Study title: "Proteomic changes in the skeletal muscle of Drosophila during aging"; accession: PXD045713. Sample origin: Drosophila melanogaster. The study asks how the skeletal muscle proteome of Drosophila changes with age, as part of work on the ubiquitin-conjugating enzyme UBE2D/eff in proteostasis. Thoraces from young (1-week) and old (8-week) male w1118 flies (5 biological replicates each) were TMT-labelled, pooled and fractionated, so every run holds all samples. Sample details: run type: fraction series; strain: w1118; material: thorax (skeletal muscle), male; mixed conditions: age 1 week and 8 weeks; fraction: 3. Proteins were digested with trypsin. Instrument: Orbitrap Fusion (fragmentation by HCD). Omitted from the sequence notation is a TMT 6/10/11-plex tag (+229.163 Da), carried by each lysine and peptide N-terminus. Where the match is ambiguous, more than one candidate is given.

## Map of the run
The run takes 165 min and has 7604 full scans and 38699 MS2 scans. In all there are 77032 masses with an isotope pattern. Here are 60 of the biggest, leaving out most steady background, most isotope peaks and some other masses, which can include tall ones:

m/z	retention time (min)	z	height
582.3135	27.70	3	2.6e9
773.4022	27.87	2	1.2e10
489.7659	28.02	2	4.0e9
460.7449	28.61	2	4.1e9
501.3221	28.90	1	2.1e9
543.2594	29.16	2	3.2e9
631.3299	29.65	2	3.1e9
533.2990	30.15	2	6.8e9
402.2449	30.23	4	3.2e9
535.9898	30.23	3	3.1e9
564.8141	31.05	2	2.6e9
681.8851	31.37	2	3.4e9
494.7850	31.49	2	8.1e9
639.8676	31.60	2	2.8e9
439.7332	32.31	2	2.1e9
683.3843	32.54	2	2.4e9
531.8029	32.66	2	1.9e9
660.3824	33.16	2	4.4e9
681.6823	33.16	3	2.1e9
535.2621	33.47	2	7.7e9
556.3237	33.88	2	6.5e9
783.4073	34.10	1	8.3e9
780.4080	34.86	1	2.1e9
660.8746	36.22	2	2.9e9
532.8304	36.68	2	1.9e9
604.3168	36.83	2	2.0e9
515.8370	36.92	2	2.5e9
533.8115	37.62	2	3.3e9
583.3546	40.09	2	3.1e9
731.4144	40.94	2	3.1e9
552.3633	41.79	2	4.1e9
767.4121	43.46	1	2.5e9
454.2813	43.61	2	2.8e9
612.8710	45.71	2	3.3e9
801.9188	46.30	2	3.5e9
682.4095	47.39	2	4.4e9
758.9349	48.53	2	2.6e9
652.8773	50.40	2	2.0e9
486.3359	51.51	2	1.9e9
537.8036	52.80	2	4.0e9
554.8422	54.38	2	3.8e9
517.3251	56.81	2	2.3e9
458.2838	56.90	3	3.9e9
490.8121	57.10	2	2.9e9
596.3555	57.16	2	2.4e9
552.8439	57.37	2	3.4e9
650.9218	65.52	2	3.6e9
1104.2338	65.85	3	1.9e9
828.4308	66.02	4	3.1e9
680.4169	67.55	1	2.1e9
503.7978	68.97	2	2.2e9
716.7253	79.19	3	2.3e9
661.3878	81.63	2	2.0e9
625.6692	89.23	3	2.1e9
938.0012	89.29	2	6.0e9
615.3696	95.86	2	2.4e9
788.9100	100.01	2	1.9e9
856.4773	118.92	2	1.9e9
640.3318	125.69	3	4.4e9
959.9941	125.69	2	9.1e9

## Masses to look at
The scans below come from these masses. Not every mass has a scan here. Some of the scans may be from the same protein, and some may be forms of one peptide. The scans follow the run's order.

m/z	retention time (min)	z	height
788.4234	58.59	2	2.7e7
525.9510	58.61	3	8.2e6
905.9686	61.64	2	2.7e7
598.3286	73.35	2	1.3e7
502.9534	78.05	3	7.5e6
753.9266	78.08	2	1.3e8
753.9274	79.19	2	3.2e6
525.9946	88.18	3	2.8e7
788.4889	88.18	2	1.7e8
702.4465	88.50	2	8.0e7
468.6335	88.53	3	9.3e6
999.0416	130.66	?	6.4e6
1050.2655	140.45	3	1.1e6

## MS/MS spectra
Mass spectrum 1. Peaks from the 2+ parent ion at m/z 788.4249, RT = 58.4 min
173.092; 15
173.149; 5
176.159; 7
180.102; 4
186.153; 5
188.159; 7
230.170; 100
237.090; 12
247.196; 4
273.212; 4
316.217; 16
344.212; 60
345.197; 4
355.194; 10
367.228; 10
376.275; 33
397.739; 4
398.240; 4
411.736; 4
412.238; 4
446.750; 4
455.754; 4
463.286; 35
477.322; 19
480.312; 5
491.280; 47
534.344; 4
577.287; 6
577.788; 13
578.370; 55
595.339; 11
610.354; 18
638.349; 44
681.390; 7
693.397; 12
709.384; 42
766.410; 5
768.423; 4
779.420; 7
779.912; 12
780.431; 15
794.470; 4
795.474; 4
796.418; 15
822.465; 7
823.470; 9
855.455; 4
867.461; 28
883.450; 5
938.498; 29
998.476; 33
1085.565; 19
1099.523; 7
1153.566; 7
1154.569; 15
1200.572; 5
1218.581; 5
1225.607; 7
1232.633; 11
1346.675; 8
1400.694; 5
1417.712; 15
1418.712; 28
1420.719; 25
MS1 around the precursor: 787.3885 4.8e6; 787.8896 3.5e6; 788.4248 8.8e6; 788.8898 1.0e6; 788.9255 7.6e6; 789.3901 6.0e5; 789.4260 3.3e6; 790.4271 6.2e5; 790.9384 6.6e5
ID: NFFASSDTTK
Est. probability: 0.99
From: Mitochondrial chaperone BCS1 (CG4908, Q1EHJ2)
Fragment ions: {"230.17": "tag ion", "316.22": "a1", "344.21": "b1", "376.28": "y1", "463.29": "a2", "477.32": "y2", "491.28": "b2", "578.37": "y3", "610.35": "a3", "638.35": "b3", "681.39": "a4", "693.40": "y4", "709.38": "b4", "768.42": "a5", "779.42": "p-H2O++", "779.91": "p-NH3++", "780.43": "y5", "796.42": "b5", "855.46": "a6", "867.46": "y6", "883.45": "b6", "938.50": "y7", "998.48": "b7", "1085.57": "y8", "1099.52": "b8", "1200.57": "b9", "1232.63": "y9"}

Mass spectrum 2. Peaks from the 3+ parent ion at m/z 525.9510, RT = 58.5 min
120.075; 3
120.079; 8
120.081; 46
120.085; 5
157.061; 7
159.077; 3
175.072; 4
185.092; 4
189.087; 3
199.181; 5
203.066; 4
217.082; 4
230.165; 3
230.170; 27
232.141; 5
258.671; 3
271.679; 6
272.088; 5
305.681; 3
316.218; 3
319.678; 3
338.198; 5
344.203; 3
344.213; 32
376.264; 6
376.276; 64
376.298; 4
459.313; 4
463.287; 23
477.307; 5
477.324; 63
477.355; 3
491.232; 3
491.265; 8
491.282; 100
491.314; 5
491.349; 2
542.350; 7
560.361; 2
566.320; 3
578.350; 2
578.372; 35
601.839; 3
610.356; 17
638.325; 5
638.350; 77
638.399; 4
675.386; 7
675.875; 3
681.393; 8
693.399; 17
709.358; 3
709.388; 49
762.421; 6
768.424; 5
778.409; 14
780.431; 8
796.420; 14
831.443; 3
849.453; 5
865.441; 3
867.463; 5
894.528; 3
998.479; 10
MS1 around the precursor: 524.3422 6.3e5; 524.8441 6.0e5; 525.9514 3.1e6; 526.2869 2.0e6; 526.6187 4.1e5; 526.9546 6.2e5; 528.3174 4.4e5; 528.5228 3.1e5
The same neutral mass as scan 1, in a different charge state and at about the same time. Recurring here: scan 1's b5, b7, y1, y2, y3, y4, y5 and y6.
ID: NFFASSDTTK
Est. probability: 0.99
From: Mitochondrial chaperone BCS1 (CG4908, Q1EHJ2)
Fragment ions: {"120.08": "immonium F", "157.06": "int. SS-H2O", "159.08": "int. AS", "175.07": "int. SS", "189.09": "int. DT-CO", "203.07": "int. SD", "217.08": "int. DT", "230.17": "tag ion", "316.22": "a1", "338.20": "y4-H2O++", "344.21": "b1", "376.28": "y1", "459.31": "y2-H2O", "463.29": "a2", "477.32": "y2", "491.28": "b2", "560.36": "y3-H2O", "578.37": "y3", "610.36": "a3", "638.35": "b3", "675.39": "y4-H2O", "681.39": "a4", "693.40": "y4", "709.39": "b4", "762.42": "y5-H2O", "768.42": "a5", "778.41": "b5-H2O", "780.43": "y5", "796.42": "b5", "849.45": "y6-H2O", "865.44": "b6-H2O", "867.46": "y6", "998.48": "b7"}

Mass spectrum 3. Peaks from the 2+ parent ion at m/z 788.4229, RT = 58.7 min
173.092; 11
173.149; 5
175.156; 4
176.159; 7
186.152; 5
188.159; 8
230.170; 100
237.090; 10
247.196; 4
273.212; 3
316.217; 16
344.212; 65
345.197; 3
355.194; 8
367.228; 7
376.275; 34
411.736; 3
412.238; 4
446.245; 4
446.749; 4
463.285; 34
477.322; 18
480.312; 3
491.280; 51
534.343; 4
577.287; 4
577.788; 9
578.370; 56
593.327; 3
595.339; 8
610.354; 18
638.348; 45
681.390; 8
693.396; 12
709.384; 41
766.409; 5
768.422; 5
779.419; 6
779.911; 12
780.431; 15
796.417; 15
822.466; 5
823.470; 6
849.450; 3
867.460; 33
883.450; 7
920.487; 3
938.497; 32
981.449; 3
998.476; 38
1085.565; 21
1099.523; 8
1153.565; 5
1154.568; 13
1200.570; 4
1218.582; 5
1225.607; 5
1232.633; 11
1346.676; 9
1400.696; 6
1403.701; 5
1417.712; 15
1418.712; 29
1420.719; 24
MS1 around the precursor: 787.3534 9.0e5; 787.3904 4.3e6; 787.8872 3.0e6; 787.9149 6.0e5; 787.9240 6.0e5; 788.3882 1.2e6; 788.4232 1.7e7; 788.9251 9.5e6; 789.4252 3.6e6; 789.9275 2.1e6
Same neutral mass as scan 2, in a different charge state and at about the same time. Recurring here: that scan's b5, b7, y1, y2, y3, y4, y5 and y6.
ID: NFFASSDTTK
Est. probability: 0.99
From: Mitochondrial chaperone BCS1 (CG4908, Q1EHJ2)
Fragment ions: {"230.17": "tag ion", "316.22": "a1", "344.21": "b1", "376.28": "y1", "463.29": "a2", "477.32": "y2", "491.28": "b2", "578.37": "y3", "610.35": "a3", "638.35": "b3", "681.39": "a4", "693.40": "y4", "709.38": "b4", "768.42": "a5", "779.42": "p-H2O++", "779.91": "p-NH3++", "780.43": "y5", "796.42": "b5", "849.45": "y6-H2O", "867.46": "y6", "883.45": "b6", "920.49": "y7-H2O", "938.50": "y7", "981.45": "b7-NH3", "998.48": "b7", "1085.57": "y8", "1099.52": "b8", "1200.57": "b9", "1232.63": "y9"}

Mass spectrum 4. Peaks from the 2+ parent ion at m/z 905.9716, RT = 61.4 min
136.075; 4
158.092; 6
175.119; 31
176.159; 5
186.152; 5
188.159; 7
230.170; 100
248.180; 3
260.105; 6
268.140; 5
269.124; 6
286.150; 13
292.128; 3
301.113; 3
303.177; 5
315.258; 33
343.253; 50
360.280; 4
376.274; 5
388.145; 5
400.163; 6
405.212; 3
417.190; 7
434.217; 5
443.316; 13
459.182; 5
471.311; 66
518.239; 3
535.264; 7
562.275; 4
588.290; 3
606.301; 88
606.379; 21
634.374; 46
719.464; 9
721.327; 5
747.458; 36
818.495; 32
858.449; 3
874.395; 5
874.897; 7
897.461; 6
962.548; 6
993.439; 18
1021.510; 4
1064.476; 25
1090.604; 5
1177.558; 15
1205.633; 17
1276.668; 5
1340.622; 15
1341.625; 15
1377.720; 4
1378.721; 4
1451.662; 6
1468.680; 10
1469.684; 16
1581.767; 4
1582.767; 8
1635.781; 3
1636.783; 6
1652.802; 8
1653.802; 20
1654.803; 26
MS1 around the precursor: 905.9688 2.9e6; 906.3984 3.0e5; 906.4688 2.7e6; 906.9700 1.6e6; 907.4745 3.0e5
ID: LQYLAAGQDATM[+15.9949]QR
Est. probability: 0.85
From: Uncharacterized protein, isoform F (Dmel\CG42354, M9PHV4)
Fragment ions: {"136.08": "immonium Y", "158.09": "y1-NH3", "175.12": "y1", "230.17": "tag ion", "286.15": "y2-NH3", "292.13": "int. QY", "301.11": "int. GQD", "303.18": "y2", "315.26": "a1", "343.25": "b1", "405.21": "int. QYL", "443.32": "a2", "471.31": "b2", "606.38": "a3", "634.37": "b3", "719.46": "a4", "747.46": "b4", "818.50": "b5", "897.46": "p-NH3++", "993.44": "y9", "1064.48": "y10", "1177.56": "y11", "1340.62": "y12", "1341.63": "y12 isotope", "1451.66": "y13-NH3", "1468.68": "y13", "1469.68": "y13 isotope"}

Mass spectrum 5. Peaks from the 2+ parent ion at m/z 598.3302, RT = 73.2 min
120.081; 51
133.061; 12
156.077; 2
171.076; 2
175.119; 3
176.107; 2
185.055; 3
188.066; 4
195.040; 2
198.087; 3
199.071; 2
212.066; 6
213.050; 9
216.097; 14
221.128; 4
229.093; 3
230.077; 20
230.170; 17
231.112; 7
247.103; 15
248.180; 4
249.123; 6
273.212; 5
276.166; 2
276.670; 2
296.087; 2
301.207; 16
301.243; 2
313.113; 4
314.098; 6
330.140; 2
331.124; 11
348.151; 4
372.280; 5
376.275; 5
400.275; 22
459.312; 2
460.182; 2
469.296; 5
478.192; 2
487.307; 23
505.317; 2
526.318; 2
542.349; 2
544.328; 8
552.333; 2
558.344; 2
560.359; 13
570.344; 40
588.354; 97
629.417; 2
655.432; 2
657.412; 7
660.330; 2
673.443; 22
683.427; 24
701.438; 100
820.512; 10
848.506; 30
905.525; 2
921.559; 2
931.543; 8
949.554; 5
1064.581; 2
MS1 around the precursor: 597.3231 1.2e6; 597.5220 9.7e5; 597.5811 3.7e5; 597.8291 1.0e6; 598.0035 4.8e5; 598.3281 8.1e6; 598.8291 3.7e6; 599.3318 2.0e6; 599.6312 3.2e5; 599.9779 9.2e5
ID: AVSTLFTNN
Est. probability: 0.99
From: GDP-Man:Man(3)GlcNAc(2)-PP-Dol alpha-1,2-mannosyltransferase (Alg11, Q9VP06)
Fragment ions: {"120.08": "immonium F", "133.06": "y1", "198.09": "int. TN-H2O", "216.10": "int. TN", "221.13": "int. FT-CO", "229.09": "y2-H2O", "230.08": "y2-NH3", "230.17": "tag ion", "231.11": "int. FT-H2O", "247.10": "y2", "249.12": "int. FT", "273.21": "a1", "301.21": "b1", "330.14": "y3-H2O", "331.12": "y3-NH3", "348.15": "y3", "372.28": "a2", "400.28": "b2", "459.31": "a3", "469.30": "b3-H2O", "478.19": "y4-NH3", "487.31": "b3", "560.36": "a4", "570.34": "b4-H2O", "588.35": "b4", "673.44": "a5", "683.43": "b5-H2O", "701.44": "b5", "820.51": "a6", "848.51": "b6", "921.56": "a7", "931.54": "b7-H2O", "949.55": "b7"}

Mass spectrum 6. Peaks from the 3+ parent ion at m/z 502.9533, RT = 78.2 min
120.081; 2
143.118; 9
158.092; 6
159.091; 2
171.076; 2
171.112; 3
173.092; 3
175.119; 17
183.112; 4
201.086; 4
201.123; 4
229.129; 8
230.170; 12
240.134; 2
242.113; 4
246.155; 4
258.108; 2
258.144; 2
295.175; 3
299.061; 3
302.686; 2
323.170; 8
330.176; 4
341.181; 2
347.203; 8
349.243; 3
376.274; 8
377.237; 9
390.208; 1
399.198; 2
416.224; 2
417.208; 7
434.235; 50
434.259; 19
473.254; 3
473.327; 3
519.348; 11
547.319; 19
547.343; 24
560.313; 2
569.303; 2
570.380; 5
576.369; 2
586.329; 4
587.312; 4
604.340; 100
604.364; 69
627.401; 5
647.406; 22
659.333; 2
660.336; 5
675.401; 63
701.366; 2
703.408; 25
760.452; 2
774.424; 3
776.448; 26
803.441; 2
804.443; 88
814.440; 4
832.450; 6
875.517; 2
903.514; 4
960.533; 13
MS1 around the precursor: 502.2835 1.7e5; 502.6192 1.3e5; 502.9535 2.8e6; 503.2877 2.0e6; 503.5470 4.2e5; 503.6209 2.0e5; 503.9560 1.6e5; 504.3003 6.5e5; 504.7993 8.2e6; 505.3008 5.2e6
ID: FGLGAEVGISTAR
Est. probability: 0.99
From: Delta-1-pyrroline-5-carboxylate synthase (P5CS, Q9VNW6)
Fragment ions: {"120.08": "immonium F", "143.12": "int. GL-CO", "158.09": "y1-NH3", "171.11": "int. GL", "173.09": "int. TA", "175.12": "y1", "183.11": "int. IS-H2O", "201.09": "int. AE", "201.12": "int. IS", "229.13": "y2-NH3", "230.17": "tag ion", "240.13": "int. GIS-H2O", "246.16": "y2", "258.11": "int. GAE", "258.14": "int. GIS", "330.18": "y3-NH3", "347.20": "y3", "349.24": "a1", "377.24": "b1", "416.22": "y4-H2O", "417.21": "y4-NH3", "434.24": "y4", "434.26": "b2", "519.35": "a3", "547.32": "y5", "547.34": "b3", "576.37": "a4", "586.33": "y6-H2O", "587.31": "y6-NH3", "604.34": "y6", "604.36": "b4", "647.41": "a5", "675.40": "b5", "703.41": "y7", "776.45": "a6", "804.44": "b6", "814.44": "y8-H2O", "832.45": "y8", "875.52": "a7", "903.51": "b7", "960.53": "b8"}

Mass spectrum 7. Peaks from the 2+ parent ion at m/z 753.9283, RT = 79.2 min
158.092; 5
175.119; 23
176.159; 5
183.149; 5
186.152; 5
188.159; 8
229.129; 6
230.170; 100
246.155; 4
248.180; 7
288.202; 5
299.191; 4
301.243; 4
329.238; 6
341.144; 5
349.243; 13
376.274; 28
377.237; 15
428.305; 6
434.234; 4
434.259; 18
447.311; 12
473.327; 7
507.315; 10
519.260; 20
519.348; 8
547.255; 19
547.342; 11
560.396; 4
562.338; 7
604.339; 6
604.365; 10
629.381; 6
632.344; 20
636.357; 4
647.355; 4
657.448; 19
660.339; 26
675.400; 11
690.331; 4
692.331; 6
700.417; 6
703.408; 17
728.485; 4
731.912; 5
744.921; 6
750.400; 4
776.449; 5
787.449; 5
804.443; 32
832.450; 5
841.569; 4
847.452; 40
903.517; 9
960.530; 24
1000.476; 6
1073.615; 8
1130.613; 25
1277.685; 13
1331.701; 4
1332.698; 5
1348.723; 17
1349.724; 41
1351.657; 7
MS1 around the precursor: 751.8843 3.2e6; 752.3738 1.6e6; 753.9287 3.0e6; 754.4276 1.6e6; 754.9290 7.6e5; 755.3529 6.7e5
Same neutral mass as scan 6, in a different charge state. The peaks in common include that scan's b7, b8, y1, y2, y4, y6, y7 and y8.
ID: FGLGAEVGISTAR
Est. probability: 0.99
From: Delta-1-pyrroline-5-carboxylate synthase (P5CS, Q9VNW6)
Fragment ions: {"158.09": "y1-NH3", "175.12": "y1", "229.13": "y2-NH3", "230.17": "tag ion", "246.16": "y2", "349.24": "a1", "377.24": "b1", "434.23": "y4", "434.26": "b2", "519.35": "a3", "547.34": "b3", "604.34": "y6", "604.37": "b4", "675.40": "b5", "703.41": "y7", "744.92": "p-H2O++", "776.45": "a6", "804.44": "b6", "832.45": "y8", "903.52": "b7", "960.53": "b8", "1073.62": "b9", "1130.61": "y12"}

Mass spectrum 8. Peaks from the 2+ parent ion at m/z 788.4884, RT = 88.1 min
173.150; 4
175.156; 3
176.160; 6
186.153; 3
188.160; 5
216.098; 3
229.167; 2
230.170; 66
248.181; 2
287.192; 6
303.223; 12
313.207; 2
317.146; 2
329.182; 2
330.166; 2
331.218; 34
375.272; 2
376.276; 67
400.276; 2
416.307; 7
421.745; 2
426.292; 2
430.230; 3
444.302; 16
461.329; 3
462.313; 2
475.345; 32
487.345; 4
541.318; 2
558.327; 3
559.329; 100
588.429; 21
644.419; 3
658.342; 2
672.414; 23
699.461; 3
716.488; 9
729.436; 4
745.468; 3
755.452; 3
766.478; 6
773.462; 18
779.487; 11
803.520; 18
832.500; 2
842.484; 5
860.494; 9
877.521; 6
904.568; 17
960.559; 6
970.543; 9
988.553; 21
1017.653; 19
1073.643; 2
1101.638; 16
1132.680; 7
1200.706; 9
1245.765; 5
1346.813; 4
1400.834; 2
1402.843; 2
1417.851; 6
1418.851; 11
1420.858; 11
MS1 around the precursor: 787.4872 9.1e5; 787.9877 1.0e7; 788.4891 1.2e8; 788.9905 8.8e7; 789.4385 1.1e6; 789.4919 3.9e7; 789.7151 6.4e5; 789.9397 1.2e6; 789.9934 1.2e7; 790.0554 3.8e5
ID: TLDLTSQLVK
Est. probability: 0.99
From: Dolichyl-diphosphooligosaccharide--protein glycosyltransferase subunit 1 (CG33303-RA, R9S0M5)
Fragment ions: {"216.10": "int. SQ", "230.17": "tag ion", "303.22": "a1", "317.15": "int. TSQ", "329.18": "int. SQL", "330.17": "int. DLT", "331.22": "b1", "376.28": "y1", "416.31": "a2", "426.29": "b2-H2O", "430.23": "int. LTSQ", "444.30": "b2", "475.35": "y2", "541.32": "b3-H2O", "558.33": "y8-NH3++", "559.33": "b3", "588.43": "y3", "644.42": "a4", "672.41": "b4", "699.46": "y4-NH3", "716.49": "y4", "745.47": "a5", "755.45": "b5-H2O", "773.46": "b5", "779.49": "p-H2O++", "803.52": "y5", "832.50": "a6", "842.48": "b6-H2O", "860.49": "b6", "904.57": "y6", "960.56": "a7", "970.54": "b7-H2O", "988.55": "b7", "1017.65": "y7", "1073.64": "a8", "1101.64": "b8", "1132.68": "y8", "1200.71": "b9", "1245.77": "y9"}

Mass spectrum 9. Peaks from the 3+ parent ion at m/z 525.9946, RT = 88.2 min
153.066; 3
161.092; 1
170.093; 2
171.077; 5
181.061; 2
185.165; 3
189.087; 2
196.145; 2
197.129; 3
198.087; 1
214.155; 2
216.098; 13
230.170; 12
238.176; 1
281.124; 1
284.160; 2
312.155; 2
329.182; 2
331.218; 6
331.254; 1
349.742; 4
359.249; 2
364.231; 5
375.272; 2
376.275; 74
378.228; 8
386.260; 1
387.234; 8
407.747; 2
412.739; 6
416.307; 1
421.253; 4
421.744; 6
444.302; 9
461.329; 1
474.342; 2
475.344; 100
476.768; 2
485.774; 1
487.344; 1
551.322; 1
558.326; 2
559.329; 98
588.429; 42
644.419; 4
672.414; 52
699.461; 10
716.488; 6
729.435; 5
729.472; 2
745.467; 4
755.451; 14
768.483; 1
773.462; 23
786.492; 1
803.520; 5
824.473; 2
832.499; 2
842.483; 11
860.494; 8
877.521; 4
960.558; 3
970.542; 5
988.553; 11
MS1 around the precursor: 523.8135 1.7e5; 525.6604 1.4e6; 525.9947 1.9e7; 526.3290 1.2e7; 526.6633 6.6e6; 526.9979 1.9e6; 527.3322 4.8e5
The same neutral mass as scan 8, in a different charge state and at about the same time. Shared peaks include scan 8's b5, b6, b7, y1, y2, y3, y4 and y5.
ID: TLDLTSQLVK
Est. probability: 0.99
From: Dolichyl-diphosphooligosaccharide--protein glycosyltransferase subunit 1 (CG33303-RA, R9S0M5)
Fragment ions: {"161.09": "int. TS-CO", "171.08": "int. TS-H2O", "189.09": "int. TS", "198.09": "int. SQ-H2O", "216.10": "int. SQ", "230.17": "tag ion", "238.18": "y2++", "329.18": "int. SQL", "331.22": "b1", "359.25": "y1-NH3", "376.28": "y1", "378.23": "y8+++", "416.31": "a2", "444.30": "b2", "475.34": "y2", "558.33": "y8-NH3++", "559.33": "b3", "588.43": "y3", "644.42": "a4", "672.41": "b4", "699.46": "y4-NH3", "716.49": "y4", "745.47": "a5", "755.45": "b5-H2O", "773.46": "b5", "786.49": "y5-NH3", "803.52": "y5", "832.50": "a6", "842.48": "b6-H2O", "860.49": "b6", "960.56": "a7", "970.54": "b7-H2O", "988.55": "b7"}

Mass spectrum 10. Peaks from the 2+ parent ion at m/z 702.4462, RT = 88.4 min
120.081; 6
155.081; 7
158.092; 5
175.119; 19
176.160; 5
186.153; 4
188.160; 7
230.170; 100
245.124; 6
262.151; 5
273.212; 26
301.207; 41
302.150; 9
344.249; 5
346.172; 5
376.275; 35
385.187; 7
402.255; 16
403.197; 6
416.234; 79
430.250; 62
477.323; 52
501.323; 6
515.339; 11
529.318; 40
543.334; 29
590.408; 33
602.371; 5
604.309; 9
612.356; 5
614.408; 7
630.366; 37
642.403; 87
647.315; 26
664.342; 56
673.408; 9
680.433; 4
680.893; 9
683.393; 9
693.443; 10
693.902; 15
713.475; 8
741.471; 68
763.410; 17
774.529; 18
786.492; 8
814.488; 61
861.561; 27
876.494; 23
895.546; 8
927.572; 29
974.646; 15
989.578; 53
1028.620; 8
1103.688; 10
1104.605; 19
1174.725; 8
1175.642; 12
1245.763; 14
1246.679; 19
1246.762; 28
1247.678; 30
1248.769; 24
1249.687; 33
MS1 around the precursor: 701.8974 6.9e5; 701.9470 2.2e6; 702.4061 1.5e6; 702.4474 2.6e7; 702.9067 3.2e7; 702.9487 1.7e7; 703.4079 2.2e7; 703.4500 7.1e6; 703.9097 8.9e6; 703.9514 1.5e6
ID: AELSALITK
Est. probability: 0.99
From: Dynamin associated protein 160, isoform D (Dap160, M9ND00)
Fragment ions: {"230.17": "tag ion", "273.21": "a1", "301.21": "b1", "376.28": "y1", "402.26": "a2", "430.25": "b2", "477.32": "y2", "515.34": "a3", "543.33": "b3", "590.41": "y3", "602.37": "a4", "612.36": "b4-H2O", "630.37": "b4", "683.39": "b5-H2O", "693.44": "p-H2O++", "774.53": "y5", "786.49": "a6", "814.49": "b6", "861.56": "y6", "927.57": "b7", "974.65": "y7", "1028.62": "b8", "1103.69": "y8"}
Probably co-isolated: ADILVPGFTSR (2+), giving y1 175.12, y2 262.15, b2 416.23, b3 529.32, b4 642.40, y6 664.34, b5 741.47, y7 763.41, y8 876.49, b7 895.55, y9 989.58, y10 1104.61

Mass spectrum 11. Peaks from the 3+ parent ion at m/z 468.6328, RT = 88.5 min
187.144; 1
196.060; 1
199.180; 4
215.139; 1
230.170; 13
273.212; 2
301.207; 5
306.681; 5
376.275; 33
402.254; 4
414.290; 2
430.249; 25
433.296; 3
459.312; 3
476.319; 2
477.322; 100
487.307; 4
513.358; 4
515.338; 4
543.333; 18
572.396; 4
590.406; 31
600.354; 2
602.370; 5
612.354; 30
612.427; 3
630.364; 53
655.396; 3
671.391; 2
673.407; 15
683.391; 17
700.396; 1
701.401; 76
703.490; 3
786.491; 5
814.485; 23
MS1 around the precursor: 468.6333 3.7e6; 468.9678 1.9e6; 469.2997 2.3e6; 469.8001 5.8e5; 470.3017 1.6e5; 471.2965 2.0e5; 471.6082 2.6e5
The same neutral mass as scan 10, in a different charge state and at about the same time. Shared peaks include scan 10's b1, b2, b3, b4, b6, y1, y2 and y3.
ID: AELSALITK
Est. probability: 0.99
From: Dynamin associated protein 160, isoform D (Dap160, M9ND00)
Fragment ions: {"187.14": "int. IT-CO", "215.14": "int. IT", "230.17": "tag ion", "273.21": "a1", "301.21": "b1", "376.28": "y1", "402.25": "a2", "430.25": "b2", "459.31": "y2-H2O", "477.32": "y2", "515.34": "a3", "543.33": "b3", "572.40": "y3-H2O", "590.41": "y3", "602.37": "a4", "612.35": "b4-H2O", "630.36": "b4", "673.41": "a5", "683.39": "b5-H2O", "701.40": "b5", "703.49": "y4", "786.49": "a6", "814.49": "b6"}

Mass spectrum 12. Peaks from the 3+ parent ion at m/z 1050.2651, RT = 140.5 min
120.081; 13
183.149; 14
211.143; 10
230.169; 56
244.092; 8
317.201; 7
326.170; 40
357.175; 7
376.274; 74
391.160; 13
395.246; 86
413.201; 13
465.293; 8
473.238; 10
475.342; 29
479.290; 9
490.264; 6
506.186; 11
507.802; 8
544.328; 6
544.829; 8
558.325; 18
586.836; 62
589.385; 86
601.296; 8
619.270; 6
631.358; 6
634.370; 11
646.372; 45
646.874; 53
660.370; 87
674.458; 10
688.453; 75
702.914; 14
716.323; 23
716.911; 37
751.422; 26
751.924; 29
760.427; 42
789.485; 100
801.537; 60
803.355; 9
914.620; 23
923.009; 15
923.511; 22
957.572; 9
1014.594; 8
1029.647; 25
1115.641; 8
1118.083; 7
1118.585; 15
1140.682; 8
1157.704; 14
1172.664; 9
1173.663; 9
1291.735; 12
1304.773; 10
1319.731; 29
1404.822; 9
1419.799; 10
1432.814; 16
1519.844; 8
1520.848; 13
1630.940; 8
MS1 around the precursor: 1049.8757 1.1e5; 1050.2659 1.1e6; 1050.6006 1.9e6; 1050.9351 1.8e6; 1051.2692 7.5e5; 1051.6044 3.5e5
ID: SKDPAGTGFISPLDFQDIIVNVK
Est. probability: 0.99
From: Isoform A of Electrogenic aspartate/glutamate antiporter Aralar, mitochondrial (Aralar, Q9VA73-2) (or a close relative)
Fragment ions: {"120.08": "immonium F", "183.15": "int. PL-CO", "211.14": "int. PL", "230.17": "tag ion", "244.09": "int. QD", "317.20": "b1", "326.17": "int. PLD", "357.18": "int. QDI", "376.27": "y1", "391.16": "int. DFQ", "395.25": "b3++", "413.20": "int. SPLD", "473.24": "int. PLDF", "475.34": "y2", "479.29": "b5++", "506.19": "int. DFQD", "507.80": "b6++", "558.33": "b7++", "586.84": "b8++", "589.39": "y3", "601.30": "int. PLDFQ", "660.37": "b9++", "674.46": "b2", "688.45": "y4", "716.32": "int. PLDFQD", "716.91": "b10++", "751.42": "b11-H2O++", "751.92": "b11-H2O++ isotope", "760.43": "b11++", "789.49": "b3", "801.54": "y5", "914.62": "y6", "923.01": "b14++", "923.51": "b14++ isotope", "957.57": "b5", "1014.59": "b6", "1029.65": "y7", "1115.64": "b7", "1118.08": "b17++", "1118.59": "b17++ isotope", "1140.68": "y8-NH3", "1157.70": "y8", "1172.66": "b8", "1173.66": "b8 isotope", "1291.74": "a9", "1304.77": "y9", "1319.73": "b9", "1404.82": "a10", "1419.80": "y10", "1432.81": "b10", "1519.84": "b11", "1520.85": "b11 isotope"}

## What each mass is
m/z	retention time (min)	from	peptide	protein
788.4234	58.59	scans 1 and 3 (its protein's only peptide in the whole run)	NFFASSDTTK	Mitochondrial chaperone BCS1 (Q1EHJ2) (rests on one peptide)
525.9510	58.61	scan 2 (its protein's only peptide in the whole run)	NFFASSDTTK	Mitochondrial chaperone BCS1 (Q1EHJ2) (rests on one peptide)
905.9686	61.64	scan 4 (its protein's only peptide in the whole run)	LQYLAAGQDATM[+15.9949]QR	Uncharacterized protein, isoform F (M9PHV4) (rests on one peptide)
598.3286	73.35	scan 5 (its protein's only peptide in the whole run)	AVSTLFTNN	Alg11 (rests on one peptide)
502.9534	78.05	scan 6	FGLGAEVGISTAR	P5CS
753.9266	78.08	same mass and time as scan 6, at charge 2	FGLGAEVGISTAR	P5CS
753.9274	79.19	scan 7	FGLGAEVGISTAR	P5CS
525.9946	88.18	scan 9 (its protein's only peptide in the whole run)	TLDLTSQLVK	Dolichyl-diphosphooligosaccharide--protein glycosyltransferase subunit 1 (R9S0M5) (rests on one peptide)
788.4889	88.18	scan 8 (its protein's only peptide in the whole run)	TLDLTSQLVK	Dolichyl-diphosphooligosaccharide--protein glycosyltransferase subunit 1 (R9S0M5) (rests on one peptide)
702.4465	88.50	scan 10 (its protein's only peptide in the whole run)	AELSALITK	Dap160 (rests on one peptide)
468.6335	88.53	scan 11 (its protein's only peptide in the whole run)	AELSALITK	Dap160 (rests on one peptide)
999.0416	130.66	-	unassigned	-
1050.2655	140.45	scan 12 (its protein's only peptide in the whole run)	SKDPAGTGFISPLDFQDIIVNVK	Aralar (or a close relative) (rests on one peptide)